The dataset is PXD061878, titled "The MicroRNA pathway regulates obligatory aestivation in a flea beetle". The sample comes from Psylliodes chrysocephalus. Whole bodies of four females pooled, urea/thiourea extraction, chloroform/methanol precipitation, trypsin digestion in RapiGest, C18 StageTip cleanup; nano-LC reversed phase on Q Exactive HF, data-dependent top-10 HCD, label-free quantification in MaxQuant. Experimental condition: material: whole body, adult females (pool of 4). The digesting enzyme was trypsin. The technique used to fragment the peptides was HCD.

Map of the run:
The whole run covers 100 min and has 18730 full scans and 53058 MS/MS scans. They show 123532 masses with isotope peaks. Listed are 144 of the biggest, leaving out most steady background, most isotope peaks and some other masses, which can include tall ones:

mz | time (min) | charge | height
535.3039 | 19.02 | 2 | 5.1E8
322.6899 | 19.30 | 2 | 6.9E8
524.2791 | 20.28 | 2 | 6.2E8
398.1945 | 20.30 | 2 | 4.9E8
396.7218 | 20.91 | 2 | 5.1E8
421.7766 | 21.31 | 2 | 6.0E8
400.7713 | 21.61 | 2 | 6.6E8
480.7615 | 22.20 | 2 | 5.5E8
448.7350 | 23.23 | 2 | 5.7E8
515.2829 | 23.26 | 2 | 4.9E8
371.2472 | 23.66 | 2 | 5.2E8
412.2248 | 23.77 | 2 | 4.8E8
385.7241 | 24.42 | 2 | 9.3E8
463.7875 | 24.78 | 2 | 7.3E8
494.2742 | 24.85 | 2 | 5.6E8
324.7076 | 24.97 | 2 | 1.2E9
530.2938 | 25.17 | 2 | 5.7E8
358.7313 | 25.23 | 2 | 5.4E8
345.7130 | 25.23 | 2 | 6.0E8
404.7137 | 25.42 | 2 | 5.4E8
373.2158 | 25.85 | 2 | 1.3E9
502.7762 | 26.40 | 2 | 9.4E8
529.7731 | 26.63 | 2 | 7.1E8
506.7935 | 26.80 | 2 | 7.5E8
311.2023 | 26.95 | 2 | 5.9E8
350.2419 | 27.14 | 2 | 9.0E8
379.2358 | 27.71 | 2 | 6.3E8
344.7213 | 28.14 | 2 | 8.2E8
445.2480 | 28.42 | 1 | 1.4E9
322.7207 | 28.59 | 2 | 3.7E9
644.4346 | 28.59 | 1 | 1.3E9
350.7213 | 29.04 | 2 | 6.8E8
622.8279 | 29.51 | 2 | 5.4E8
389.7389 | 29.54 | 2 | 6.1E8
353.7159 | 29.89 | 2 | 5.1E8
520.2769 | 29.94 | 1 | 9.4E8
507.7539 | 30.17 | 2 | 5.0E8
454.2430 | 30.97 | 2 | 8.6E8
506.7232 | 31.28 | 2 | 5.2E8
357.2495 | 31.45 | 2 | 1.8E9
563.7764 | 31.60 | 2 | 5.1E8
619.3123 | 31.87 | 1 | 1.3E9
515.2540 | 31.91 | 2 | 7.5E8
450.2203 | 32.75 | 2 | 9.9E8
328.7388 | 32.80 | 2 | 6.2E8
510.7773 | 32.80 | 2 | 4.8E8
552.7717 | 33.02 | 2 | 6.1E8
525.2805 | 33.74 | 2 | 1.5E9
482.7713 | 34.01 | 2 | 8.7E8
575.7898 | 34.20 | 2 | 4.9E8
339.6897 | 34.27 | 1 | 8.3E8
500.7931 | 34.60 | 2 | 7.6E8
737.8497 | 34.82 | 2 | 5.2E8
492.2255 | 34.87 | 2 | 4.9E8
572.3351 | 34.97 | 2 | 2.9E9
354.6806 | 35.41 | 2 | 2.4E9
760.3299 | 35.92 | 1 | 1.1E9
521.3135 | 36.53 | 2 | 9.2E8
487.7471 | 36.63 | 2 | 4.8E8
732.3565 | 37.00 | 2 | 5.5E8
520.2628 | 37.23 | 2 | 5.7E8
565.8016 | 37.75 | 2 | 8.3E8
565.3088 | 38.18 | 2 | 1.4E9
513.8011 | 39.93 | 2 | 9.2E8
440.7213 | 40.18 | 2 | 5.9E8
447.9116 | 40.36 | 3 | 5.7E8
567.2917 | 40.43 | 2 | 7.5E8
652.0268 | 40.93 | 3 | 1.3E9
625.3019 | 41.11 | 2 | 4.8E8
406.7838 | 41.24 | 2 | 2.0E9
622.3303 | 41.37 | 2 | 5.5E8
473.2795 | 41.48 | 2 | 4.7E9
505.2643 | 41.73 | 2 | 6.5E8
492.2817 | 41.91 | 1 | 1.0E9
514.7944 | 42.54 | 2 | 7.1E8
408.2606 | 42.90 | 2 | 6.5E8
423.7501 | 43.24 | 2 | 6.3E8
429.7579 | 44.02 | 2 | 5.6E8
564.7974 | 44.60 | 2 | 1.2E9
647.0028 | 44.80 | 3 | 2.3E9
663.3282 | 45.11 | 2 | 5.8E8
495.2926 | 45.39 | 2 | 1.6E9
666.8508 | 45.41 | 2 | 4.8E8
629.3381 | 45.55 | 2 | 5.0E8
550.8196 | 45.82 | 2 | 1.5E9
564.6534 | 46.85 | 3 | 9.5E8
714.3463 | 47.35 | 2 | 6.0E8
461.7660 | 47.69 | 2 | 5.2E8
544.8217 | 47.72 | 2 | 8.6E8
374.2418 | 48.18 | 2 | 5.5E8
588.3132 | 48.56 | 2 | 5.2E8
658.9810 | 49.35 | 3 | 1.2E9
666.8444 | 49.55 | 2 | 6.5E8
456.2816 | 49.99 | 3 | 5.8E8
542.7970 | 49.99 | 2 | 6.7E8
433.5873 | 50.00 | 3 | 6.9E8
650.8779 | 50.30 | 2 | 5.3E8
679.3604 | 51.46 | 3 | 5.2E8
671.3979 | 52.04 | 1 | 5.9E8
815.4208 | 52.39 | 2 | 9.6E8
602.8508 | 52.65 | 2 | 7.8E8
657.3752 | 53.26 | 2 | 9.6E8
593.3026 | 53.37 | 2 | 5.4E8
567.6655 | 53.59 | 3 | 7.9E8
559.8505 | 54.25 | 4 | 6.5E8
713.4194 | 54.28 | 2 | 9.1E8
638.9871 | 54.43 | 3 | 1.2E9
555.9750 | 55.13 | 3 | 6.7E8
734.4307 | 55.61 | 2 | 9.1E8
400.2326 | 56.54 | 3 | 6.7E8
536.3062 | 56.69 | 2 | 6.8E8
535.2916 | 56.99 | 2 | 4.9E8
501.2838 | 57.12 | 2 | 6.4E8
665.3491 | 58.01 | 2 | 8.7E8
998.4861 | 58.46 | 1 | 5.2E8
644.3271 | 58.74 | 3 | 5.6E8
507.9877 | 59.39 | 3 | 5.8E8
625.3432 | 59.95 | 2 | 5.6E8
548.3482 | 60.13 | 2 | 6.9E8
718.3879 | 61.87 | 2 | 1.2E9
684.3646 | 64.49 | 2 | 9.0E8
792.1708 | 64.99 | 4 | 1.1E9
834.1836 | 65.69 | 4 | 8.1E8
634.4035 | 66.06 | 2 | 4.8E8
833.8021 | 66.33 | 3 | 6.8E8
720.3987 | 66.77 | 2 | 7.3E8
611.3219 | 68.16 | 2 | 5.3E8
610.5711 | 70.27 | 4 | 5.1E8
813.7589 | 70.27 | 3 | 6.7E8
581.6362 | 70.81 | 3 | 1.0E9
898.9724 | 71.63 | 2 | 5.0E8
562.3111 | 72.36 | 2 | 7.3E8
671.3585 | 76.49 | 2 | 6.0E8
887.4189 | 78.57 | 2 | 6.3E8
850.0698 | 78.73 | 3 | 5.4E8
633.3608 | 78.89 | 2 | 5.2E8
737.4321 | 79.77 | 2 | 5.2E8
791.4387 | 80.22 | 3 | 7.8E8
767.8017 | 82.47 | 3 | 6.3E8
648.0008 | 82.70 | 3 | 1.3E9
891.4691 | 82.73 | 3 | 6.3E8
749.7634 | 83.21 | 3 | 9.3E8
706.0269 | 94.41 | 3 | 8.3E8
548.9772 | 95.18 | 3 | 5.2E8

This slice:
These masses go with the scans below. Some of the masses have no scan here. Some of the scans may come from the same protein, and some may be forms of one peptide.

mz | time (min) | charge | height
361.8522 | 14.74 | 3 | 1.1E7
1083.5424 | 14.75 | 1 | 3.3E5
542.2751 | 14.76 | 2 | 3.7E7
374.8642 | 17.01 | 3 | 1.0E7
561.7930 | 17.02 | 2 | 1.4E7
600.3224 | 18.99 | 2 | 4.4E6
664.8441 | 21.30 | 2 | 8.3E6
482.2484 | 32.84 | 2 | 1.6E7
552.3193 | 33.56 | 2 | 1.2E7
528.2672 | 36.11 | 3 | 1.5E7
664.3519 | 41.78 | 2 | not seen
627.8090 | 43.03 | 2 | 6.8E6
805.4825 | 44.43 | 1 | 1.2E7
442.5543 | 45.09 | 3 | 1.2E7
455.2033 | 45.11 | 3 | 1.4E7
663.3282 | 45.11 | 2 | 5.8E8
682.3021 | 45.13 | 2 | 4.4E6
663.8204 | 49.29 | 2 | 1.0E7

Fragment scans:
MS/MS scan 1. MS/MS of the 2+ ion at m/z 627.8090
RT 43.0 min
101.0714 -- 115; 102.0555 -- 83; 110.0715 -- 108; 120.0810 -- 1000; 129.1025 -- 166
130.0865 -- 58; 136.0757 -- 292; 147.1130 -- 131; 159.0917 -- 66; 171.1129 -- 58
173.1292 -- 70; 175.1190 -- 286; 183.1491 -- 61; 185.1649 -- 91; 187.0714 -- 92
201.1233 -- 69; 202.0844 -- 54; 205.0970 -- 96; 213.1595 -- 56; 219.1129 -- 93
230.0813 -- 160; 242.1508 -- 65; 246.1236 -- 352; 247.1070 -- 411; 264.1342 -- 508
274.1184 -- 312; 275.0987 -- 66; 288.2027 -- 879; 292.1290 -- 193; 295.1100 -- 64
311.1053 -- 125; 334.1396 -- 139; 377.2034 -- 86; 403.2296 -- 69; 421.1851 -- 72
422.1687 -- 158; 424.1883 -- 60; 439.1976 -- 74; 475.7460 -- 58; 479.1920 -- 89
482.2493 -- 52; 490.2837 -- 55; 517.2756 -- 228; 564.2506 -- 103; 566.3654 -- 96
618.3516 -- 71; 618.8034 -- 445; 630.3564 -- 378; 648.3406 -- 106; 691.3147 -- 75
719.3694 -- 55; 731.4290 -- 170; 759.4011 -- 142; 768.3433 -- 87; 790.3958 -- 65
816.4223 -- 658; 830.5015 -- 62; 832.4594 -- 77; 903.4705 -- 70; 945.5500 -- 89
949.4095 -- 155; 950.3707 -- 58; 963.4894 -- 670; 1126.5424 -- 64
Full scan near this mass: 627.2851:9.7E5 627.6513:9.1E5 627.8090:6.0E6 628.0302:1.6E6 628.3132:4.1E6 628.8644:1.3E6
Suggested sequence: QYFGELNDLR
Conf.: firm
Source protein: Myosin heavy chain, muscle (PSYICH_LOCUS1747, A0A9P0CBR1)
Fragment annotation:
a1	101.0714
immonium E	102.0555
immonium F	120.0810
immonium Y	136.0757
y1	175.1190
int. GE	187.0714
int. FG	205.0970
a2	264.1342
b2-H2O	274.1184
y2	288.2027
b2	292.1290
int. FGE	334.1396
y3	403.2296
b3-H2O	421.1851
b3-NH3	422.1687
b3	439.1976
b4-NH3	479.1920
y8(2+)	482.2493
y4	517.2756
precursor-H2O(2+)	618.8034
y5	630.3564
y6	759.4011
y7	816.4223
b8-H2O	949.4095
y8	963.4894
y9	1126.5424

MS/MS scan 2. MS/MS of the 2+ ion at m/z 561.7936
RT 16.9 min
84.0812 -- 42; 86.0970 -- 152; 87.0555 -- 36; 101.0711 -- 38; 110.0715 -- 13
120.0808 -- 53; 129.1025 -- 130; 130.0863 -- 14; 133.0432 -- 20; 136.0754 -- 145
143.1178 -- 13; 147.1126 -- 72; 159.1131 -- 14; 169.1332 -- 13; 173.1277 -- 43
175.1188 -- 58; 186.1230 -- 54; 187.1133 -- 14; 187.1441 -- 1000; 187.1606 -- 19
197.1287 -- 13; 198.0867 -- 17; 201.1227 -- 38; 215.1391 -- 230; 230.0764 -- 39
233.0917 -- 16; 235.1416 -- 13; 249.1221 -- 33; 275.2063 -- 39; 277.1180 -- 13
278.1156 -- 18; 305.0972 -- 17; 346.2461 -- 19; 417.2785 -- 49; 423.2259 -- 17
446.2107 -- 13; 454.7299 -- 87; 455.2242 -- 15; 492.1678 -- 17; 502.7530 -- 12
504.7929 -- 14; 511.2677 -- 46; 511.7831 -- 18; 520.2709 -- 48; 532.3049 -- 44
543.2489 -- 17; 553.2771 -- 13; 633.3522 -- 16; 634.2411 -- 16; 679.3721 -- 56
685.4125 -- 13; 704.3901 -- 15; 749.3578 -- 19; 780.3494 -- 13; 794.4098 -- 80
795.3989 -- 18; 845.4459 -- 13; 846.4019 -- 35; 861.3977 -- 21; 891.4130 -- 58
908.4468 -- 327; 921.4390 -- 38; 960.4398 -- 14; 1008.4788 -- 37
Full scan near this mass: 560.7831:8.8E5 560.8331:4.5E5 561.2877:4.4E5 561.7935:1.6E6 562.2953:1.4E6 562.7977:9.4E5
Suggested sequence: TLNDFDAAKK
Conf.: firm
Source protein: Myosin heavy chain, muscle (PSYICH_LOCUS1747, A0A9P0CBR1)
Fragment annotation:
immonium K-NH3	84.0812
immonium L/I	86.0970
immonium N	87.0555
immonium F	120.0808
y1-H2O	129.1025
y1-NH3	130.0863
y1	147.1126
a2	187.1441
b2-H2O	197.1287
b2	215.1391
int. ND	230.0764
y2	275.2063
y3	346.2461
y4	417.2785
y8-NH3(2+)	446.2107
y8(2+)	454.7299
y9-NH3(2+)	502.7530
y9(2+)	511.2677
y5	532.3049
precursor-NH3(2+)	553.2771
y6	679.3721
y7	794.4098
y8-NH3	891.4130
y8	908.4468

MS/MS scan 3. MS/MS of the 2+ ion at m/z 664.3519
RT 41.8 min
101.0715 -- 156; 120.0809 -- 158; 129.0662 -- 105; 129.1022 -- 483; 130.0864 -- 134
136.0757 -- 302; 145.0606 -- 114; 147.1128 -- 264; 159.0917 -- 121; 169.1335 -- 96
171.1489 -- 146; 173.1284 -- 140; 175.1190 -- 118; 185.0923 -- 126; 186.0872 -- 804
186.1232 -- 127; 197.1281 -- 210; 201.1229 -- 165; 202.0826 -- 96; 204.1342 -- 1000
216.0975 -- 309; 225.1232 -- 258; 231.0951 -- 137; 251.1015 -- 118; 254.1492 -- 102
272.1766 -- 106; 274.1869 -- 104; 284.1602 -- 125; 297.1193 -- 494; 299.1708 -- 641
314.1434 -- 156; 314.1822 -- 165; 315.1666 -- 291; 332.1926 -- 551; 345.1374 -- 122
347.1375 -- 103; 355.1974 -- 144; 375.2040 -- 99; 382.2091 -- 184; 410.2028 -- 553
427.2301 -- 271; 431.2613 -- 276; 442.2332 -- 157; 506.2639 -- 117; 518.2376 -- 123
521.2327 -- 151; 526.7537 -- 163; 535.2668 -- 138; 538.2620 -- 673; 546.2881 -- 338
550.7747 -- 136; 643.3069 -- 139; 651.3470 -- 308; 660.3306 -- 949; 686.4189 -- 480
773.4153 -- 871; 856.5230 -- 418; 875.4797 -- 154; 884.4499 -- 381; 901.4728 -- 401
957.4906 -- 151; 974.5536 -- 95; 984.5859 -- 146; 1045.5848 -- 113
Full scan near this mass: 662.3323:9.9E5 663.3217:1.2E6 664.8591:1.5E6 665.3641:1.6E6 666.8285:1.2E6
Suggested sequence: QLGQQLNDVQGK
Conf.: firm
Source protein: Myosin heavy chain, muscle (PSYICH_LOCUS1747, A0A9P0CBR1)
Fragment annotation:
a1	101.0715
y1-H2O	129.1022
y1-NH3	130.0864
y1	147.1128
int. GQ	186.0872
y2-H2O	186.1232
y2	204.1342
b2-NH3	225.1232
b3	299.1708
int. GQQ	314.1434
y3-H2O	314.1822
y3-NH3	315.1666
y3	332.1926
b4-NH3	410.2028
b4	427.2301
y4	431.2613
y8-H2O(2+)	442.2332
y9-H2O(2+)	506.2639
y10-NH3(2+)	535.2668
b5-NH3	538.2620
y5	546.2881
y6-NH3	643.3069
b6-NH3	651.3470
y6	660.3306
y7	773.4153
y8-NH3	884.4499
y8	901.4728
Likely interfering peptide: SGAEQGIGVELIR (2+), giving b2 145.0606, y1 175.1190, b3 216.0975, b4 345.1374, y6 686.4189, y8 856.5230, y9 984.5859

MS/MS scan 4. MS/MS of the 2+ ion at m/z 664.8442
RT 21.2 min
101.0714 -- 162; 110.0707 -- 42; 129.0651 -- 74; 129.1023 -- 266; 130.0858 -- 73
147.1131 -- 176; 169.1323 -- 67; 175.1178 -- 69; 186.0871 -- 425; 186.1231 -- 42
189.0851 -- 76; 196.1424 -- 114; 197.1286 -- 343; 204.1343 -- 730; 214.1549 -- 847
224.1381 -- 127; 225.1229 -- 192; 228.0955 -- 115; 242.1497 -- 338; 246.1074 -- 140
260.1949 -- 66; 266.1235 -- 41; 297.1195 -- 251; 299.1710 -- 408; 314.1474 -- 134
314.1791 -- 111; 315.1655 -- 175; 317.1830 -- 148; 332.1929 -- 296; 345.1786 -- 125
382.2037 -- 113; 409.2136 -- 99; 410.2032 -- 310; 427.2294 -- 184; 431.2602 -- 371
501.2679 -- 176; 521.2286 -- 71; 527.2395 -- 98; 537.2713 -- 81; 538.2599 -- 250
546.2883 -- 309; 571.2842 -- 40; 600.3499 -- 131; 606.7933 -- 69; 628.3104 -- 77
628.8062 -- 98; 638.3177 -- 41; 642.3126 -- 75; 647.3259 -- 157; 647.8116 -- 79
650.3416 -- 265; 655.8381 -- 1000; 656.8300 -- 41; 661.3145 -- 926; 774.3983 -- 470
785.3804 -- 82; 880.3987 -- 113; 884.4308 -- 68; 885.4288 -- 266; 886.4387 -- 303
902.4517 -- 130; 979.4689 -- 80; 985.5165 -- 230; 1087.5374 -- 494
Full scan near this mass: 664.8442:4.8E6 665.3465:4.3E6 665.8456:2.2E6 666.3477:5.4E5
Against scan 3, the neutral mass is about 0.98 Da heavier. The peaks in common include that scan's b3, b4, y1, y2, y3, y4 and y5. Moved by the same mass: that scan's y6 to 661.3145, y7 to 774.3983, y8 to 902.4517.
Suggested sequence: QLGQQLN[Deamidated]DVQGK
Conf.: firm
Source protein: Myosin heavy chain, muscle (PSYICH_LOCUS1747, A0A9P0CBR1)
Fragment annotation:
a1	101.0714
y1-H2O	129.1023
y1-NH3	130.0858
y1	147.1131
int. GQ	186.0871
y2-H2O	186.1231
y2	204.1343
a2	214.1549
b2-H2O	224.1381
b2-NH3	225.1229
b2	242.1497
b3	299.1710
int. GQQ	314.1474
y3-NH3	315.1655
y3	332.1929
b4-NH3	410.2032
b4	427.2294
y4	431.2602
b5-NH3	538.2599
y5	546.2883
precursor-H2O(2+)	655.8381
y6	661.3145
y7	774.3983
y8-NH3	885.4288
y8	902.4517
y10	1087.5374

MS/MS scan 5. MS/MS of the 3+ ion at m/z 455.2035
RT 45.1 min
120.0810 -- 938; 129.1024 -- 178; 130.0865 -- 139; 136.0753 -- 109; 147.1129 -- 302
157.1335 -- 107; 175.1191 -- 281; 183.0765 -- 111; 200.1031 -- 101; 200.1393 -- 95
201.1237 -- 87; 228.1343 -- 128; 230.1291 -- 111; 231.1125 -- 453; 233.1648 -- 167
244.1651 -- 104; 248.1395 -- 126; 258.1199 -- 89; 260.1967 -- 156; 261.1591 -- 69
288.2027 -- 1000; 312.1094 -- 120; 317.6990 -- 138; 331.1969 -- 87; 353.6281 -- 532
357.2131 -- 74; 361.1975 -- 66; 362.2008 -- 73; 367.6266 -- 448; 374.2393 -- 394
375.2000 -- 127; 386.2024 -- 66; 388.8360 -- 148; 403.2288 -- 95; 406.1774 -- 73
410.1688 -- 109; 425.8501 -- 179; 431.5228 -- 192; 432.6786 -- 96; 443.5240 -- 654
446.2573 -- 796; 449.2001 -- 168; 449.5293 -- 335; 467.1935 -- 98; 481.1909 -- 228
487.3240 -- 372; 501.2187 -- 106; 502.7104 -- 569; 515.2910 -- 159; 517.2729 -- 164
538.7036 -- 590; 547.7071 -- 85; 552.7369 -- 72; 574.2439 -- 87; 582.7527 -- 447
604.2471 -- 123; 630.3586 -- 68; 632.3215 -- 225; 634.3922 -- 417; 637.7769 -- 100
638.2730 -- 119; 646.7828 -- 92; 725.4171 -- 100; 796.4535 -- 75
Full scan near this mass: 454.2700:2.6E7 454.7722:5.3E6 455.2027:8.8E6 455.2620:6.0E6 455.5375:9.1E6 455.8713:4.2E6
Relative to scan 1, the neutral mass is about 108.99 Da heavier. Recurring here: that scan's y1, y2, y3, y4 and y5.
Suggested sequence: AQYFGELNDLR with a calcium ion in place of two protons (+37.947 Da) (unlocalised)
Conf.: good
Source protein: Myosin heavy chain, muscle (PSYICH_LOCUS1747, A0A9P0CBR1)
Fragment annotation:
immonium F	120.0810
immonium Y	136.0753
y1	175.1191
b2-NH3	183.0765
b2	200.1031
y2	288.2027
y3-NH3	386.2024
y9(3+)	388.8360
y3	403.2288
y10(3+)	431.5228
precursor-H2O(3+)	449.2001
precursor-NH3(3+)	449.5293
y8(2+)	501.2187
y4	517.2729
y9-NH3(2+)	574.2439
y9(2+)	582.7527
y5	630.3586
y10-H2O(2+)	637.7769
y10-NH3(2+)	638.2730
y10(2+)	646.7828

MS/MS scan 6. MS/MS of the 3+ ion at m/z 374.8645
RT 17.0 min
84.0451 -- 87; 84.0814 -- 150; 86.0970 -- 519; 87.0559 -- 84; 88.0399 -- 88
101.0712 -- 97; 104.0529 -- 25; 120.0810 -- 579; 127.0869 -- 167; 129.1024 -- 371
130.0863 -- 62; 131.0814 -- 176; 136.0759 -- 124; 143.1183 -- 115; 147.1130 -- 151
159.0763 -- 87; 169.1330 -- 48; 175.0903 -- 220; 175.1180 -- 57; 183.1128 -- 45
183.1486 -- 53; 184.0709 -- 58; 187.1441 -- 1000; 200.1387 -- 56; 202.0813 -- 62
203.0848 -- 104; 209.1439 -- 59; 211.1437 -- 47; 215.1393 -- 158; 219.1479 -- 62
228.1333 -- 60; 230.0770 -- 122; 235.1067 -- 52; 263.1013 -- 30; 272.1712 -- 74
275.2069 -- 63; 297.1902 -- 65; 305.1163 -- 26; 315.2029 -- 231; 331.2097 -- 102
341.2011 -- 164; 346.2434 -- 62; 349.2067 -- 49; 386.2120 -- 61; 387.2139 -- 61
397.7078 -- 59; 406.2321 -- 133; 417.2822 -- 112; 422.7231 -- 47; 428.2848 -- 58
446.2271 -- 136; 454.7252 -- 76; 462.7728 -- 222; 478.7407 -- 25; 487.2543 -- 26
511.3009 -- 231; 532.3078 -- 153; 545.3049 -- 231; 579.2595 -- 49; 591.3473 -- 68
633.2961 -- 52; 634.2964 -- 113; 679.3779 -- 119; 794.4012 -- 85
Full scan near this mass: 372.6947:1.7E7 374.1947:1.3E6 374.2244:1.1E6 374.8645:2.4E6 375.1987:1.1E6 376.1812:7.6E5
Same neutral mass as scan 2, in a different charge state and at about the same time. Recurring here: that scan's y1, y2, y3, y4, y5, y6, y7 and y8(2+).
Suggested sequence: TLNDFDAAKK
Conf.: firm
Source protein: Myosin heavy chain, muscle (PSYICH_LOCUS1747, A0A9P0CBR1)
Fragment annotation:
immonium K-NH3	84.0814
immonium L/I	86.0970
immonium N	87.0559
immonium D	88.0399
immonium F	120.0810
y1-H2O	129.1024
y1-NH3	130.0863
y1	147.1130
a2	187.1441
int. AK	200.1387
int. ND-CO	202.0813
y4(2+)	209.1439
b2	215.1393
int. LN	228.1333
int. ND	230.0770
int. DF-CO	235.1067
int. DF	263.1013
y2	275.2069
y3	346.2434
y7(2+)	397.7078
y4	417.2822
y8(2+)	454.7252
y5	532.3078
y6	679.3779
y7	794.4012

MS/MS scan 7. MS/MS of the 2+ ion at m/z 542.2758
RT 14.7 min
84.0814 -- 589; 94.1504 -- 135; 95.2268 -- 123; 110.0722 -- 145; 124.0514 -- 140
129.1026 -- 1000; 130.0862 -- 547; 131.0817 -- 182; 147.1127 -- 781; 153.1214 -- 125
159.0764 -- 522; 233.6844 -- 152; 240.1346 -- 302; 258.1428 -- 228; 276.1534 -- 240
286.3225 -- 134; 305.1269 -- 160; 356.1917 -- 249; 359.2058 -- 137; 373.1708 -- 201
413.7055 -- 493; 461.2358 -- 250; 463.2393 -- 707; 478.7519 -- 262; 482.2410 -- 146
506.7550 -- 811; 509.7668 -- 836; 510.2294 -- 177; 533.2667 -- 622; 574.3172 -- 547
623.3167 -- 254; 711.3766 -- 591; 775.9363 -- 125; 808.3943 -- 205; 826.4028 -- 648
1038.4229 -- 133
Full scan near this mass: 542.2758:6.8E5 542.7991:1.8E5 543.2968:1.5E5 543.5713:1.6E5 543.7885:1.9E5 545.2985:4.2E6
Suggested sequence: ASVDHLANEK
Conf.: firm
Source protein: Myosin heavy chain, muscle (PSYICH_LOCUS1747, A0A9P0CBR1)
Fragment annotation:
immonium K-NH3	84.0814
immonium H	110.0722
y1-H2O	129.1026
y1-NH3	130.0862
a2	131.0817
y1	147.1127
b2	159.0764
b3-H2O	240.1346
b3	258.1428
y2	276.1534
y6(2+)	356.1917
b4	373.1708
y7(2+)	413.7055
y4	461.2358
y8(2+)	463.2393
y9(2+)	506.7550
b5	510.2294
precursor-H2O(2+)	533.2667
y5	574.3172
b6	623.3167
y6	711.3766
b8	808.3943
y7	826.4028

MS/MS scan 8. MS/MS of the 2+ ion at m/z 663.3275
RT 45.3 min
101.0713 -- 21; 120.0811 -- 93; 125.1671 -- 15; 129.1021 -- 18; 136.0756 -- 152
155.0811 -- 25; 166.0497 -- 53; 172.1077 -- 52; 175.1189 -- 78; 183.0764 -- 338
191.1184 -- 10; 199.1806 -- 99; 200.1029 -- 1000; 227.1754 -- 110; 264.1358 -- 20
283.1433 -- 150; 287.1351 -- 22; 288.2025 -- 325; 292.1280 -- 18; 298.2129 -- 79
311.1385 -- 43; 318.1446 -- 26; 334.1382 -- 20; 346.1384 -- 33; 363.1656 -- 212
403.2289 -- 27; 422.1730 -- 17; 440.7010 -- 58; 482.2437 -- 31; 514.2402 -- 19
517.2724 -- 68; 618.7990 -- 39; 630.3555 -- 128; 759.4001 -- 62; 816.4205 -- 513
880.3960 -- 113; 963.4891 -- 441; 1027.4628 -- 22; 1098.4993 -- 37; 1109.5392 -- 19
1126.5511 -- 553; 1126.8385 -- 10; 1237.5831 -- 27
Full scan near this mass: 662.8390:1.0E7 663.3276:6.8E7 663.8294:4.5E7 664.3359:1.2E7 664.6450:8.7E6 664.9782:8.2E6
Compared with scan 5, the neutral mass is about 37.95 Da lighter. The peaks in common include that scan's b2, y1, y2, y3, y4 and y5. Shifted by that mass, divided by the ion's charge: scan 5's y8(2+) to 482.2437.
Suggested sequence: AQYFGELNDLR
Conf.: firm
Source protein: Myosin heavy chain, muscle (PSYICH_LOCUS1747, A0A9P0CBR1)
Fragment annotation:
immonium Q	101.0713
immonium F	120.0811
immonium Y	136.0756
a2	172.1077
y1	175.1189
b2-NH3	183.0764
b2	200.1029
int. QY-CO	264.1358
int. YF-CO	283.1433
y2	288.2025
int. QY	292.1280
int. YF	311.1385
int. FGE	334.1382
b3-NH3	346.1384
b3	363.1656
y3	403.2289
y8(2+)	482.2437
y4	517.2724
y10-H2O(2+)	618.7990
y5	630.3555
y6	759.4001
y7	816.4205
y8	963.4891
y9	1126.5511
y10-NH3	1237.5831

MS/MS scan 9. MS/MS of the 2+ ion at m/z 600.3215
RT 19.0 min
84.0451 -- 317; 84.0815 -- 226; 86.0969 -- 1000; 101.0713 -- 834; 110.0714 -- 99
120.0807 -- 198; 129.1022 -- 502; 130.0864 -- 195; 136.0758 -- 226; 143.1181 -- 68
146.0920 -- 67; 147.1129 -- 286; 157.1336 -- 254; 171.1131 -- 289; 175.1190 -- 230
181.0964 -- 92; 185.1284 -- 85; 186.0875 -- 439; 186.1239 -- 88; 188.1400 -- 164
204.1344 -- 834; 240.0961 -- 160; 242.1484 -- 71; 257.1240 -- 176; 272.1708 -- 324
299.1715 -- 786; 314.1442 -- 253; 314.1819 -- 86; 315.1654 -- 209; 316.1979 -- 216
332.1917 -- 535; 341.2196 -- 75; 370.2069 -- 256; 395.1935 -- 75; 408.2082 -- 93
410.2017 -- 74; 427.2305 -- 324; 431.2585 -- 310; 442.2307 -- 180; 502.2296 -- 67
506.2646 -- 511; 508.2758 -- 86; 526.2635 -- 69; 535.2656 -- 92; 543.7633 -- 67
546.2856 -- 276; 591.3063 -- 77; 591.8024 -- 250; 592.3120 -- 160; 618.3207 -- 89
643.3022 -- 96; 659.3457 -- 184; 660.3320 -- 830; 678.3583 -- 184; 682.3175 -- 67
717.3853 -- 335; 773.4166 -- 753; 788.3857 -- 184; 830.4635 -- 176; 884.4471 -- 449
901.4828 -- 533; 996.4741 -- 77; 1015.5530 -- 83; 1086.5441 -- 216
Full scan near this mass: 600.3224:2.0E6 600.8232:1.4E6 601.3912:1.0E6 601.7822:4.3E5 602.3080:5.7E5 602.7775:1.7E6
Compared with scan 3, this peptide measures about 128.06 Da lighter. The peaks in common include that scan's y1, y2, y3, y4, y5, y6, y7 and y8. Moved by the same mass: scan 3's b3 to 171.1131 (b2 here), b4 to 299.1715 (b3 here).
Suggested sequence: LGQQLNDVQGK
Conf.: firm
Source protein: Myosin heavy chain, muscle (PSYICH_LOCUS1747, A0A9P0CBR1)
Fragment annotation:
immonium Q-NH3	84.0451
immonium K-NH3	84.0815
immonium L/I	86.0969
immonium Q	101.0713
y1-H2O	129.1022
y1-NH3	130.0864
a2	143.1181
y1	147.1129
b2	171.1131
int. GQ	186.0875
y2-H2O	186.1239
y2	204.1344
int. QL	242.1484
int. QQ	257.1240
b3	299.1715
int. GQQ	314.1442
y3-H2O	314.1819
y3-NH3	315.1654
y3	332.1917
int. QQL	370.2069
b4-NH3	410.2017
b4	427.2305
y4	431.2585
y8-H2O(2+)	442.2307
y9-H2O(2+)	506.2646
y10-NH3(2+)	535.2656
y5	546.2856
y6-NH3	643.3022
y6	660.3320
y7	773.4166
y8-NH3	884.4471
y8	901.4828

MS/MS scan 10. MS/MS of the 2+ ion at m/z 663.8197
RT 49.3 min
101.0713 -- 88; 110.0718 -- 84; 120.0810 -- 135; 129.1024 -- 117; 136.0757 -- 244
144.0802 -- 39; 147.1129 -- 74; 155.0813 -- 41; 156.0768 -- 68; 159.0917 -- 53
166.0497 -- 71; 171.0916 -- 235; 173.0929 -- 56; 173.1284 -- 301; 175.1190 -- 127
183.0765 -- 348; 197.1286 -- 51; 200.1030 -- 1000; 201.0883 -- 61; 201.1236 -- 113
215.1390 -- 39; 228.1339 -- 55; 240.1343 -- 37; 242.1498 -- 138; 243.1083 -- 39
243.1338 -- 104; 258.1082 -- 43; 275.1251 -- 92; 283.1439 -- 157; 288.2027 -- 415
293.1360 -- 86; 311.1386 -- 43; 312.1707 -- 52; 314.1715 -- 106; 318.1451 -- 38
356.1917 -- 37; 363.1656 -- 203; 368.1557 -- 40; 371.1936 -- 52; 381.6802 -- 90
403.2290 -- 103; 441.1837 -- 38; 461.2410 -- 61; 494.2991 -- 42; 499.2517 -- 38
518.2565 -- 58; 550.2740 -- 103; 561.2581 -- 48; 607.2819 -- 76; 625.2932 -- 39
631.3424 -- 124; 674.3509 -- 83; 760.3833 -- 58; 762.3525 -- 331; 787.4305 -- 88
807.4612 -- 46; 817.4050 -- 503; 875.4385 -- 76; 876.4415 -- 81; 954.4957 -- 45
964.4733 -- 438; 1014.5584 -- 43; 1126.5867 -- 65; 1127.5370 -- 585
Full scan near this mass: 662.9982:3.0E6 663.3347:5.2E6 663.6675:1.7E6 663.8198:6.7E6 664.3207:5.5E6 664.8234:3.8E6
Against scan 8, the neutral mass is about 0.98 Da heavier. Recurring here: scan 8's b2, b3, y1, y2 and y3. Moved by the same mass: that scan's y4 to 518.2565, y5 to 631.3424, y6 to 760.3833, y7 to 817.4050, y8 to 964.4733.
Suggested sequence: AQYFGELN[Deamidated]DLR
Conf.: firm
Source protein: Myosin heavy chain, muscle (PSYICH_LOCUS1747, A0A9P0CBR1)
Fragment annotation:
immonium Q	101.0713
immonium F	120.0810
immonium Y	136.0757
y1	175.1190
b2-NH3	183.0765
b2	200.1030
int. EL-CO	215.1390
int. EL	243.1338
int. YF-CO	283.1439
y2	288.2027
int. YF	311.1386
b3	363.1656
y3	403.2290
y4	518.2565
y5	631.3424
y6	760.3833
y7	817.4050
y8	964.4733
y9	1127.5370

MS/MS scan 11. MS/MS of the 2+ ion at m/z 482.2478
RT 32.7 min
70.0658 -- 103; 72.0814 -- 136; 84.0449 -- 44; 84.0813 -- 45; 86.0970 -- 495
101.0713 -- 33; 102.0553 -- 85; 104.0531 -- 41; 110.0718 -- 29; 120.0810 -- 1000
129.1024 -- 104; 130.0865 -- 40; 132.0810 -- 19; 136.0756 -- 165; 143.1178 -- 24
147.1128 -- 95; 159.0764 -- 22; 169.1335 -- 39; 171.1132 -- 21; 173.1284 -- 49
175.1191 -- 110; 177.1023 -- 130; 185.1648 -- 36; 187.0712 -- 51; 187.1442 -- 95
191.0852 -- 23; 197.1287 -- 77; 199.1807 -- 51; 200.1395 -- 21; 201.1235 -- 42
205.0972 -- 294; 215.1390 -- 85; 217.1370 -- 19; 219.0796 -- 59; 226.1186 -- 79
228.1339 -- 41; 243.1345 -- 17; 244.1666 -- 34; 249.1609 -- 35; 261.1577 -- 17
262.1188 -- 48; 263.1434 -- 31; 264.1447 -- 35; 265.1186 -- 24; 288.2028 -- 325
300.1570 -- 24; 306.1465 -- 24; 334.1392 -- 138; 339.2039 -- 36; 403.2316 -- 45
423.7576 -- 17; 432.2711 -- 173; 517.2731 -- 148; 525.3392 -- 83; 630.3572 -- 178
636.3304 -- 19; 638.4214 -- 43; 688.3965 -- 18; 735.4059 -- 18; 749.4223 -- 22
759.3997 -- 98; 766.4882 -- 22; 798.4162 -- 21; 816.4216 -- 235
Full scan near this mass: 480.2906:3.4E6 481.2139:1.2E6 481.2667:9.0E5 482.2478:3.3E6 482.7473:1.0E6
Relative to scan 1, this peptide measures about 291.12 Da lighter. The peaks in common include that scan's y1, y2, y3, y4, y5, y6 and y7.
Suggested sequence: FGELNDLR
Conf.: firm
Source protein: Myosin heavy chain, muscle (PSYICH_LOCUS1747, A0A9P0CBR1)
Fragment annotation:
immonium E-H2O	84.0449
immonium L/I	86.0970
immonium E	102.0553
immonium F	120.0810
int. GE-CO	159.0764
y1	175.1191
a2	177.1023
int. GE	187.0712
int. LN-CO	200.1395
b2	205.0972
int. EL-CO	215.1390
int. LN	228.1339
int. EL	243.1345
y2	288.2028
int. GEL	300.1570
a3	306.1465
b3	334.1392
y3	403.2316
y4	517.2731
y5	630.3572
y6	759.3997
y7-H2O	798.4162
y7	816.4216

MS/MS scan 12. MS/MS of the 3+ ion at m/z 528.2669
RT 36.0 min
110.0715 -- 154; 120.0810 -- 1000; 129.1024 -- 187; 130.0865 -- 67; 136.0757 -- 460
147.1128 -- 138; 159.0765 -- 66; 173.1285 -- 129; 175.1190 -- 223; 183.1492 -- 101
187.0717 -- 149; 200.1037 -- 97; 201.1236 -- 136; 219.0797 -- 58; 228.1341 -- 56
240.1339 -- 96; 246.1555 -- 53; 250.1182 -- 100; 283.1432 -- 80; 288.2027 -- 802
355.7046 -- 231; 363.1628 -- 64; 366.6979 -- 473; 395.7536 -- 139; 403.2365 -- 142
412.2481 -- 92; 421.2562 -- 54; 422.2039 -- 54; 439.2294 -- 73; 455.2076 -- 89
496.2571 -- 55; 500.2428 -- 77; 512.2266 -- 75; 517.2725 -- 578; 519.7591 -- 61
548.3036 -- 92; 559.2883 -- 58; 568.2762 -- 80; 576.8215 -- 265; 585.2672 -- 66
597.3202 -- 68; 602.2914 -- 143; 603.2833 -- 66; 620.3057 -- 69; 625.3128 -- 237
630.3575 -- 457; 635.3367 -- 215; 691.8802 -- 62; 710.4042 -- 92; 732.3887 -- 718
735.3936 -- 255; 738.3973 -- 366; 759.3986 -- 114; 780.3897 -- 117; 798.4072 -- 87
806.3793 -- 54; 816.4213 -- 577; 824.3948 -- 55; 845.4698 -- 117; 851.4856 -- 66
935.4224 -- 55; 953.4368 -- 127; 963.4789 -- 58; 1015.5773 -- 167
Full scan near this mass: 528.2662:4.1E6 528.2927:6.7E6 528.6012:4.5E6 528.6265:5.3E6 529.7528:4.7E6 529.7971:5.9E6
Compared with scan 8, this peptide measures about 257.14 Da heavier. Shared peaks include scan 8's y1, y2, y4, y5, y6 and y7. Moved by the same mass: that scan's b3 to 620.3057 (b5 here).
Suggested sequence: EKAQYFGELNDLR
Conf.: firm
Source protein: Myosin heavy chain, muscle (PSYICH_LOCUS1747, A0A9P0CBR1)
Fragment annotation:
immonium F	120.0810
immonium Y	136.0757
int. GE-CO	159.0765
y1	175.1190
int. GE	187.0717
int. AQ	200.1037
int. LN	228.1341
b2-H2O	240.1339
y2	288.2027
b4-H2O	439.2294
y4-NH3	500.2428
y4	517.2725
b5-H2O	602.2914
b5-NH3	603.2833
b5	620.3057
y5	630.3575
y6	759.3986
y7-H2O	798.4072
b7-H2O	806.3793
y7	816.4213
b7	824.3948
b8-H2O	935.4224
b8	953.4368

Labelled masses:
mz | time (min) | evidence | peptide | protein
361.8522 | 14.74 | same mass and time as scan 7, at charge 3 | ASVDHLANEK | Myosin heavy chain, muscle (A0A9P0CBR1)
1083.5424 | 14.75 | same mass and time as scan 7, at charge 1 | ASVDHLANEK | Myosin heavy chain, muscle (A0A9P0CBR1)
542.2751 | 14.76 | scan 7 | ASVDHLANEK | Myosin heavy chain, muscle (A0A9P0CBR1)
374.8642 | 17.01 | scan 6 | TLNDFDAAKK | Myosin heavy chain, muscle (A0A9P0CBR1)
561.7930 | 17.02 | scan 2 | TLNDFDAAKK | Myosin heavy chain, muscle (A0A9P0CBR1)
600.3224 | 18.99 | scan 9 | LGQQLNDVQGK | Myosin heavy chain, muscle (A0A9P0CBR1)
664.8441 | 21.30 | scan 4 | QLGQQLN[Deamidated]DVQGK | Myosin heavy chain, muscle (A0A9P0CBR1)
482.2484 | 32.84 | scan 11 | FGELNDLR | Myosin heavy chain, muscle (A0A9P0CBR1)
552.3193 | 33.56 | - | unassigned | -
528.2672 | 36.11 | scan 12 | EKAQYFGELNDLR | Myosin heavy chain, muscle (A0A9P0CBR1)
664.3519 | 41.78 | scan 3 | QLGQQLNDVQGK | Myosin heavy chain, muscle (A0A9P0CBR1)
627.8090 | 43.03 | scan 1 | QYFGELNDLR | Myosin heavy chain, muscle (A0A9P0CBR1)
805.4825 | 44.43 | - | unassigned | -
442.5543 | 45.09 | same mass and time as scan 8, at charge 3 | AQYFGELNDLR | Myosin heavy chain, muscle (A0A9P0CBR1)
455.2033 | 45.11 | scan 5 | AQYFGELNDLR plus a calcium ion in place of two protons (+37.947 Da), site not determined | Myosin heavy chain, muscle (A0A9P0CBR1)
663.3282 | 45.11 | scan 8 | AQYFGELNDLR | Myosin heavy chain, muscle (A0A9P0CBR1)
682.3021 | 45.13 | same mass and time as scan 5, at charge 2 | AQYFGELNDLR with a calcium ion in place of two protons (+37.947 Da); the site is not settled | Myosin heavy chain, muscle (A0A9P0CBR1)
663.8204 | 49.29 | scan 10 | AQYFGELN[Deamidated]DLR | Myosin heavy chain, muscle (A0A9P0CBR1)

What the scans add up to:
- Scans 1, 2, 3, 4, 5, 6, 7, 8, 9, 10, 11 and 12: 8 peptides of Myosin heavy chain, muscle (PSYICH_LOCUS1747, A0A9P0CBR1). These scans cover residues 1217-1239, 1248-1259 and 1266-1275 of its 1962 residues.